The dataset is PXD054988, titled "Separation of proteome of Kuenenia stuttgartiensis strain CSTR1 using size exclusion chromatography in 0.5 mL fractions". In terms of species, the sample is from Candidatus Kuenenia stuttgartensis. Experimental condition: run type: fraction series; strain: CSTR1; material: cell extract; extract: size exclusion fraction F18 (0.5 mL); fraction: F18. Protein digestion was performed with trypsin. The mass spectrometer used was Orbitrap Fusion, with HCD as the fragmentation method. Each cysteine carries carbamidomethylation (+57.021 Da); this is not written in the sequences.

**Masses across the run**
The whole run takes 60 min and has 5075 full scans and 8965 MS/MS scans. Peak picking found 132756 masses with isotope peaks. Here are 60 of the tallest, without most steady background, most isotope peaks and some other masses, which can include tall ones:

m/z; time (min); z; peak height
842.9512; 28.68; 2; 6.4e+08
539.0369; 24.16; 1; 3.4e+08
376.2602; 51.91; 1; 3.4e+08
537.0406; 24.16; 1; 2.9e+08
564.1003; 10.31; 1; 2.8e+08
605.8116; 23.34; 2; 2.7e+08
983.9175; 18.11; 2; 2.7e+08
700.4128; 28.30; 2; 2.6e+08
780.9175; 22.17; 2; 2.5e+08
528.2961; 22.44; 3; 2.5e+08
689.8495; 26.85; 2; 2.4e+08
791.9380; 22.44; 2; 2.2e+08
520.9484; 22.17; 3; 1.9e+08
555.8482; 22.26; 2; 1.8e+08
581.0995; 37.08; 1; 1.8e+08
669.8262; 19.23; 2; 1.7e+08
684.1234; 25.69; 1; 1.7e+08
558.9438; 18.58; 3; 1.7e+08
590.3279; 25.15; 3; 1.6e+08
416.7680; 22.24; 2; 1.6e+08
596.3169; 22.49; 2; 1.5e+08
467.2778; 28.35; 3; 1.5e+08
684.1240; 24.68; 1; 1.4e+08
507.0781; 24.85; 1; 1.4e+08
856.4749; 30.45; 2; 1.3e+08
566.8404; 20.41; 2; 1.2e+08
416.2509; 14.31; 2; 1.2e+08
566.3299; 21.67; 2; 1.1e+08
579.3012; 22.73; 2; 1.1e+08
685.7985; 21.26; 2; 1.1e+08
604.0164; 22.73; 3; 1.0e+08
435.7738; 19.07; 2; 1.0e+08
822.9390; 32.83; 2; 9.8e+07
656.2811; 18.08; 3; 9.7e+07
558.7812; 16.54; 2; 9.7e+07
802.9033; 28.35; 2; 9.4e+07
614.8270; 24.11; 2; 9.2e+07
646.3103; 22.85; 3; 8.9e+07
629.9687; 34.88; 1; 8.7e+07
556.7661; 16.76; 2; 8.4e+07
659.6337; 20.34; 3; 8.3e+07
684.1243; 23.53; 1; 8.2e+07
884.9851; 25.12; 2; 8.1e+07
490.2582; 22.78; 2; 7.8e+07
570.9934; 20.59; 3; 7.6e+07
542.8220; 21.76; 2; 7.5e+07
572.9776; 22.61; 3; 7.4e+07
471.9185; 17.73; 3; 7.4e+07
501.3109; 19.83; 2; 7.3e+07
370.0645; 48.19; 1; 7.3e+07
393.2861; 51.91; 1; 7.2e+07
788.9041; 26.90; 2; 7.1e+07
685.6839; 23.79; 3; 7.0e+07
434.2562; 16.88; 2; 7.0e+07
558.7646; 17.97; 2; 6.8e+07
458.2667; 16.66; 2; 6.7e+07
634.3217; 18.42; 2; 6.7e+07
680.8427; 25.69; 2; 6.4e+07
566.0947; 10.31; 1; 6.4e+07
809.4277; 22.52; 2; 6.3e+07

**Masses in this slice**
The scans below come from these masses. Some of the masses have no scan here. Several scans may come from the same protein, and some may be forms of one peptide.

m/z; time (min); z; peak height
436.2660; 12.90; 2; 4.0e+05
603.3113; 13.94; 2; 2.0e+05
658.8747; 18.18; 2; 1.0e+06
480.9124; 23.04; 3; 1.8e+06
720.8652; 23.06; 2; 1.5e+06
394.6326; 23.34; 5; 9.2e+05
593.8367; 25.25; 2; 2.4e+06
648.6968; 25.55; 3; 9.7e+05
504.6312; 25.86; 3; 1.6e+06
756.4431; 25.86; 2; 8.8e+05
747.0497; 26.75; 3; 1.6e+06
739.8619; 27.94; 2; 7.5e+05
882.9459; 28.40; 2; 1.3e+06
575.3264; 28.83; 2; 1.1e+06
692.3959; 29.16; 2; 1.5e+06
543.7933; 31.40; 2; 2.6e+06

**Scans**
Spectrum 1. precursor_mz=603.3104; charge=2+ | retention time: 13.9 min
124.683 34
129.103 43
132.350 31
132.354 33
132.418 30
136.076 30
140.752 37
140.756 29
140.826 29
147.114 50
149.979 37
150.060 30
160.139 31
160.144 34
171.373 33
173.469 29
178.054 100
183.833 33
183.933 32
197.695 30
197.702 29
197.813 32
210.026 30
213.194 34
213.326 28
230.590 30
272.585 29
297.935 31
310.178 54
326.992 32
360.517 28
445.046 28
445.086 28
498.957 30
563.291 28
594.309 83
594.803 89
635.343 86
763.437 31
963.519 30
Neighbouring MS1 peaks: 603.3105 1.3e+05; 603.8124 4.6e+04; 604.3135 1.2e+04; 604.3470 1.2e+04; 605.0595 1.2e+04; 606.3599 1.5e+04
Peptide call: QNAEKPDIYK (confidence 80%)
From: Transcription antitermination protein NusB (nusB, Q1PUX1, Kuenenia stuttgartiensis), if the peptide is right
Assignments:
ion	m/z
y1-H2O	129.103
immonium Y	136.076
y1	147.114
y2	310.178
prec-H2O^2	594.309
prec-NH3^2	594.803
y5	635.343
y6	763.437
y8	963.519

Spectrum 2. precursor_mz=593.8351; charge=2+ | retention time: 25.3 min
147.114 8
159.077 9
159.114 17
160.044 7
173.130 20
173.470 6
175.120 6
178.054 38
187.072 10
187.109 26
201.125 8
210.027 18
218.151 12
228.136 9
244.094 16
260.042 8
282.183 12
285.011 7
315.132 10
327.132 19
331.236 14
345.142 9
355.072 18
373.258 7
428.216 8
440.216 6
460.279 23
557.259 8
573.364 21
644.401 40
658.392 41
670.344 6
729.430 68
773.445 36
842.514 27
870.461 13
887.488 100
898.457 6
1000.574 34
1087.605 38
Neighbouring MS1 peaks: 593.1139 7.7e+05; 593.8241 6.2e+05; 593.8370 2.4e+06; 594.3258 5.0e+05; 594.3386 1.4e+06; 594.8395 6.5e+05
Peptide call: VSINEAIELAK (confidence 99%)
From: Transcription antitermination protein NusB (nusB, Q1PUX1, Kuenenia stuttgartiensis)
Assignments:
ion	m/z
y1	147.114
a2	159.114
b2	187.109
y2-NH3	201.125
y2	218.151
internal-IN	228.136
b3-H2O	282.183
internal-NEA	315.132
y3	331.236
internal-INEA	428.216
y4	460.279
y5	573.364
y6	644.401
y7	773.445
y8-NH3	870.461
y8	887.488
y9	1000.574
y10	1087.605
Likely co-fragmented peptide: DAGTIAGLDVVR (2+, m/z 593.82): y1 175.120, b2 187.072, b3 244.094, b4 345.142, y3 373.258, y6 658.392, y7 729.430, y8 842.514

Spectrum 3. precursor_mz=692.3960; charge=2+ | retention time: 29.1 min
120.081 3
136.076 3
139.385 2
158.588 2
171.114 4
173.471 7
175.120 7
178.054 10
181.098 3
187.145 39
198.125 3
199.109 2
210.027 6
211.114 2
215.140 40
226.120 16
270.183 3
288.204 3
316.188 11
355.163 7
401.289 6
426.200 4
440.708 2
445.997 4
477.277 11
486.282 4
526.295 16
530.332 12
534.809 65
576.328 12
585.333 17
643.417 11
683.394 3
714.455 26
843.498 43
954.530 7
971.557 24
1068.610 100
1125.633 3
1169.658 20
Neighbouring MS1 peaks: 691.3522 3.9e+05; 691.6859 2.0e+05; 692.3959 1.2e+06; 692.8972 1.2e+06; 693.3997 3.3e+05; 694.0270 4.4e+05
Peptide call: TLTPQEAIELIR (confidence 99%)
From: Transcription antitermination protein NusB (nusB, Q1PUX1, Kuenenia stuttgartiensis)
Assignments:
ion	m/z
internal-TP-CO	171.114
y1	175.120
internal-TP-H2O	181.098
a2	187.145
internal-PQ-CO	198.125
internal-TP	199.109
b2	215.140
internal-PQ	226.120
y2	288.204
b3	316.188
internal-PQE	355.163
y3	401.289
internal-PQEA	426.200
y8-H2O^2	477.277
y8^2	486.282
y9-NH3^2	526.295
y4	530.332
y9^2	534.809
y10-H2O^2	576.328
y10^2	585.333
y5	643.417
prec-H2O^2	683.394
y6	714.455
y7	843.498
y8-NH3	954.530
y8	971.557
y9	1068.610
y10	1169.658

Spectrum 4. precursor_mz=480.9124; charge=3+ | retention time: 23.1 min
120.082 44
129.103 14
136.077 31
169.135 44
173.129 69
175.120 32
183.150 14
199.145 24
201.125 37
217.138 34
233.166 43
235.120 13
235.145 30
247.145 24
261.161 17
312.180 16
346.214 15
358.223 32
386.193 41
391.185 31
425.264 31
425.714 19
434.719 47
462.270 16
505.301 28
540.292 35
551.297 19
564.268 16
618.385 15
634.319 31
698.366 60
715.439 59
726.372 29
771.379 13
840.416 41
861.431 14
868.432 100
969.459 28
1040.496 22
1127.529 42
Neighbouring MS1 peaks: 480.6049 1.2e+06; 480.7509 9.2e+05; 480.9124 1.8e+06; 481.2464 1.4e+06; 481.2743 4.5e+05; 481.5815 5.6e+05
Peptide call: ISLSAENWDLHR (confidence 99%)
From: Transcription antitermination protein NusB (nusB, Q1PUX1, Kuenenia stuttgartiensis)
Assignments:
ion	m/z
a2	173.129
y1	175.120
b2	201.125
y2	312.180
y3	425.264
y4	540.292
y9^2	564.268
y5	726.372
y6	840.416
y7	969.459
y8	1040.496
y9	1127.529

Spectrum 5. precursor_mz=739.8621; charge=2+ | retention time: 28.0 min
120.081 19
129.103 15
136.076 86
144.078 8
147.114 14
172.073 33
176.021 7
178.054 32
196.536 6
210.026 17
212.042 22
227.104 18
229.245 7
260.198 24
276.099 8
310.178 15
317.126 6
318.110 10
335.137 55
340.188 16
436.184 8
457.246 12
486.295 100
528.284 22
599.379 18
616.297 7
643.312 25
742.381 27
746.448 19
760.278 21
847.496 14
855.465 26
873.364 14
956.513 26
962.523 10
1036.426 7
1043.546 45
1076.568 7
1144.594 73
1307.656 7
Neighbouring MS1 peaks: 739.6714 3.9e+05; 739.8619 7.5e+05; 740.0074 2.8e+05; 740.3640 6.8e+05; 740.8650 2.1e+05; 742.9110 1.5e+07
Peptide call: NGYTSTLVDAFYK (confidence 99%)
From: Transcription antitermination protein NusB (nusB, Q1PUX1, Kuenenia stuttgartiensis)
Assignments:
ion	m/z
immonium F	120.081
y1-H2O	129.103
immonium Y	136.076
a2	144.078
y1	147.114
b2	172.073
y2	310.178
b3-H2O	317.126
b3-NH3	318.110
b3	335.137
b4	436.184
y3	457.246
y4	528.284
y5	643.312
y6	742.381
y7	855.465
y8	956.513
y9	1043.546
y10	1144.594
y11	1307.656

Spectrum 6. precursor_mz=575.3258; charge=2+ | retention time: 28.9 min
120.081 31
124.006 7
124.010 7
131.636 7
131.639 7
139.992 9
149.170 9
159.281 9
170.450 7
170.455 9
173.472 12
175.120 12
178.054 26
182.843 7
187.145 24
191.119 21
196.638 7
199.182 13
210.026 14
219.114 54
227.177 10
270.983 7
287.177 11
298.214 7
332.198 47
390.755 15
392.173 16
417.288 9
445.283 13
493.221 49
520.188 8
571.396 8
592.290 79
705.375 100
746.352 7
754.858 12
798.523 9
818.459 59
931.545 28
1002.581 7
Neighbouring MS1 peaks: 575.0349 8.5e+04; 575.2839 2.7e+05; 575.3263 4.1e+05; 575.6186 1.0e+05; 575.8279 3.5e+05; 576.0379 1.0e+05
Peptide call: FALLLVTGCR (confidence 99%)
From: Transcription antitermination protein NusB (nusB, Q1PUX1, Kuenenia stuttgartiensis)
Assignments:
ion	m/z
immonium F	120.081
y1	175.120
a2	191.119
internal-LL-CO	199.182
b2	219.114
internal-LL	227.177
internal-ALL	298.214
b3	332.198
y3	392.173
a4	417.288
b4	445.283
y4	493.221
y5	592.290
y6	705.375
y7	818.459
y8	931.545
y9	1002.581

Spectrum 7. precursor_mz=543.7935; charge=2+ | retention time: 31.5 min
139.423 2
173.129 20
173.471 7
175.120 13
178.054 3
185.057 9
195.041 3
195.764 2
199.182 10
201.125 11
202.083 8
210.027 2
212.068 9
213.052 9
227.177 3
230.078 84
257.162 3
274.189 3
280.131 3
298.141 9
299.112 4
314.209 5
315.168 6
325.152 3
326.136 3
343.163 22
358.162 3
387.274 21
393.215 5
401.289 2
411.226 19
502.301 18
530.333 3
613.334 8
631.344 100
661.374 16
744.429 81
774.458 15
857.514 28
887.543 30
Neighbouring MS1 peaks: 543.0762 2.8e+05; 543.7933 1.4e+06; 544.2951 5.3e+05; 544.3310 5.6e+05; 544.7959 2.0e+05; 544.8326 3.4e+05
Peptide call: DNLIEDLVR (confidence 99%)
From: Transcription antitermination protein NusB (nusB, Q1PUX1, Kuenenia stuttgartiensis)
Assignments:
ion	m/z
y1	175.120
internal-LI-CO	199.182
a2	202.083
b2-H2O	212.068
b2-NH3	213.052
internal-LI	227.177
b2	230.078
y2-NH3	257.162
y2	274.189
a3	315.168
b3-H2O	325.152
b3-NH3	326.136
b3	343.163
internal-IED	358.162
y3	387.274
y4	502.301
y5-H2O	613.334
y5	631.344
y6	744.429
y7	857.514
Likely co-fragmented peptide: TVLIMELIR (2+, m/z 544.33): b2 201.125, b3 314.209, y3 401.289, y4 530.333, y5 661.374, y6 774.458, y7 887.543

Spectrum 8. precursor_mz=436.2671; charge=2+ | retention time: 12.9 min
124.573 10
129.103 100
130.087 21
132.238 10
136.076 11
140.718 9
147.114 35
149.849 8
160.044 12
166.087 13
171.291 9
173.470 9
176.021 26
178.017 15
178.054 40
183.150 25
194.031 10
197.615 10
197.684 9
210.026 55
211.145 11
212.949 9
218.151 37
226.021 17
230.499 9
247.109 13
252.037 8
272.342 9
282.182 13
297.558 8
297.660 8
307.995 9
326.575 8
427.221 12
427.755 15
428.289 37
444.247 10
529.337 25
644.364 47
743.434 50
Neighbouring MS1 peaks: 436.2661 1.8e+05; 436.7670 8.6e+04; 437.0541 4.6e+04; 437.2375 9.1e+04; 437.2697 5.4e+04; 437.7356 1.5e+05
Peptide call: KVDTPIAK (confidence 99%)
From: Transcription antitermination protein NusB (nusB, Q1PUX1, Kuenenia stuttgartiensis)
Assignments:
ion	m/z
y1-H2O	129.103
y1-NH3	130.087
y1	147.114
b2-NH3	211.145
y2	218.151
internal-PIA	282.182
b4-NH3	427.221
prec-NH3^2	427.755
y4	428.289
b4	444.247
y5	529.337
y6	644.364
y7	743.434

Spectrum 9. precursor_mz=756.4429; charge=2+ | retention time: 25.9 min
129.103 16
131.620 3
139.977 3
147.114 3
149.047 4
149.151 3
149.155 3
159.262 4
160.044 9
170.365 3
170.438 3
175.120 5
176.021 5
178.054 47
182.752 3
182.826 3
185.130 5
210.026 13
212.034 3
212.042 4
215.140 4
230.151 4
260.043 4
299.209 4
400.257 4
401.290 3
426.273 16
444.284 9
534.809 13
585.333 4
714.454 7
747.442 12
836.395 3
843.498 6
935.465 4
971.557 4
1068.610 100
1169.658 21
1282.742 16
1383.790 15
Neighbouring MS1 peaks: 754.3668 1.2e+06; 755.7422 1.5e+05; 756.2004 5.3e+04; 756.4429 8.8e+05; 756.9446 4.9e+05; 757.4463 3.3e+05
Compared with scan 3, the neutral mass is about 128.09 Da heavier. Recurring here: that scan's y3, y6, y7, y8, y9, y9^2, y10 and y10^2. Moved by the same mass: that scan's b3 to 444.284 (b4 here).
Peptide call: KTLTPQEAIELIR (confidence 99%)
From: Transcription antitermination protein NusB (nusB, Q1PUX1, Kuenenia stuttgartiensis)
Assignments:
ion	m/z
y1	175.120
internal-AI	185.130
internal-TL	215.140
b2	230.151
y3	401.290
b4-H2O	426.273
b4	444.284
y9^2	534.809
y10^2	585.333
y6	714.454
prec-H2O^2	747.442
y7	843.498
y8	971.557
y9	1068.610
y10	1169.658
y11	1282.742
y12	1383.790

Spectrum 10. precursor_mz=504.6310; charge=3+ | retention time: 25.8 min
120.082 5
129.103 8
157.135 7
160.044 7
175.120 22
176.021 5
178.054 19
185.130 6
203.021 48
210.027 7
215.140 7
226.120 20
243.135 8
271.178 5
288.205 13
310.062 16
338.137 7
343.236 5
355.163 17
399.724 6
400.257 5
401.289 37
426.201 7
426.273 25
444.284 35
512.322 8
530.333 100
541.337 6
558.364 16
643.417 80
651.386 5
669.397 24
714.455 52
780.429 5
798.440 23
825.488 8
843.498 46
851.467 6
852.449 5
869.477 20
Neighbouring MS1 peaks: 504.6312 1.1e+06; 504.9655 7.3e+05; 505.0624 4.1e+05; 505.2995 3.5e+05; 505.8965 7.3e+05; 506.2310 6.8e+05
Same neutral mass as scan 9, in a different charge state and at about the same time. Shared peaks include that scan's b4, y1, y3, y6 and y7.
Peptide call: KTLTPQEAIELIR (confidence 99%)
From: Transcription antitermination protein NusB (nusB, Q1PUX1, Kuenenia stuttgartiensis)
Assignments:
ion	m/z
internal-AI-CO	157.135
y1	175.120
internal-AI	185.130
internal-TL	215.140
internal-PQ	226.120
internal-IE	243.135
y2-NH3	271.178
y2	288.205
b3	343.236
internal-PQE	355.163
b7^2	399.724
y3	401.289
internal-PQEA	426.201
b4-H2O	426.273
b4	444.284
y4-H2O	512.322
y4	530.333
b5	541.337
y5	643.417
b6-H2O	651.386
b6	669.397
y6	714.455
b7-H2O	780.429
b7	798.440
y7-H2O	825.488
y7	843.498
b8-H2O	851.467
b8-NH3	852.449
b8	869.477

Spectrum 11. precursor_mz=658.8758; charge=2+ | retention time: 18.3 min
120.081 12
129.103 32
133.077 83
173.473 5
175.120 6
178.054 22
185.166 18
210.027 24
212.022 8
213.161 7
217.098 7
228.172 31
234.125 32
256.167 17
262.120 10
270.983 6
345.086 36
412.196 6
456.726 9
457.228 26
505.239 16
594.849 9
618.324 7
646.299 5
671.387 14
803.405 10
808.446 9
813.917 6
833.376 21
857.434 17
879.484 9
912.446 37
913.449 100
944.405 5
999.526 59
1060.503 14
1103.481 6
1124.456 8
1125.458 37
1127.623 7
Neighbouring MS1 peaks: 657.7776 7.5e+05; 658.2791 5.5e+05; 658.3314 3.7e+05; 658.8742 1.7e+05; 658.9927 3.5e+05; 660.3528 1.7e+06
Peptide call: GAPVLAHPGLTQR (confidence 90%)
From: Transcription antitermination protein NusB (nusB, Q1PUX1, Kuenenia stuttgartiensis)
Assignments:
ion	m/z
y1	175.120
y11^2	594.849
y6	671.387
y7	808.446
y8	879.484

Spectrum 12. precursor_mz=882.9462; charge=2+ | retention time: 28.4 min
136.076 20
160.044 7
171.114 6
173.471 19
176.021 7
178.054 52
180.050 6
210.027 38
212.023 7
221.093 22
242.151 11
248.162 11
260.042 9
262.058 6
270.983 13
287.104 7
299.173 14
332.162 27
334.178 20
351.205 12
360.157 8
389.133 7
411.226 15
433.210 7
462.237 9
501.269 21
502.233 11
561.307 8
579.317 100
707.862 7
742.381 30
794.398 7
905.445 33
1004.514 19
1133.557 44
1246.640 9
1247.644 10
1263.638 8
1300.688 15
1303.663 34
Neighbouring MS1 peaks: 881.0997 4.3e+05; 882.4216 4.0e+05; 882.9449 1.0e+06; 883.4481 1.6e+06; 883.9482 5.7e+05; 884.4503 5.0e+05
Peptide call: YGLQGIEVYYPAYTK (confidence 99%)
From: Transcription antitermination protein NusB (nusB, Q1PUX1, Kuenenia stuttgartiensis)
Assignments:
ion	m/z
immonium Y	136.076
internal-GL	171.114
b2	221.093
internal-LQ	242.151
y2	248.162
internal-GLQ	299.173
internal-YPA	332.162
b3	334.178
y3	411.226
internal-PAYT	433.210
b4	462.237
b5-NH3	502.233
y5-H2O	561.307
y5	579.317
y6	742.381
y7	905.445
y8	1004.514
y9	1133.557
y10	1246.640
y10 iso1	1247.644
y11	1303.663

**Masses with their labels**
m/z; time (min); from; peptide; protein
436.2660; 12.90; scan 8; KVDTPIAK; nusB
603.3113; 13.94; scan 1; QNAEKPDIYK (uncertain); nusB, if the peptide is right
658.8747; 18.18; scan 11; GAPVLAHPGLTQR; nusB
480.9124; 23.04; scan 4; ISLSAENWDLHR; nusB
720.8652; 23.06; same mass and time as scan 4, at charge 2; ISLSAENWDLHR; nusB
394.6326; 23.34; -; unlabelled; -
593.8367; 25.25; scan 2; VSINEAIELAK; nusB
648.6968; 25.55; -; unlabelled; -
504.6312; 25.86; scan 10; KTLTPQEAIELIR; nusB
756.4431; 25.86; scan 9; KTLTPQEAIELIR; nusB
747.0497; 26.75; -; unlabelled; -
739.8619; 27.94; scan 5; NGYTSTLVDAFYK; nusB
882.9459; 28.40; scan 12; YGLQGIEVYYPAYTK; nusB
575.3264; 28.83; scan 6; FALLLVTGCR; nusB
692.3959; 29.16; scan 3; TLTPQEAIELIR; nusB
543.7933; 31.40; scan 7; DNLIEDLVR; nusB

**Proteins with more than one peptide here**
- Scans 2, 3, 4, 5, 6, 7, 8, 9, 10, 11 and 12: 10 peptides of Transcription antitermination protein NusB (nusB, Q1PUX1, Kuenenia stuttgartiensis). These scans cover residues 45-54, 64-75, 101-111, 292-304, 317-329, 333-369 and 397-404 of its 422 residues. Scan 1 may belong here too.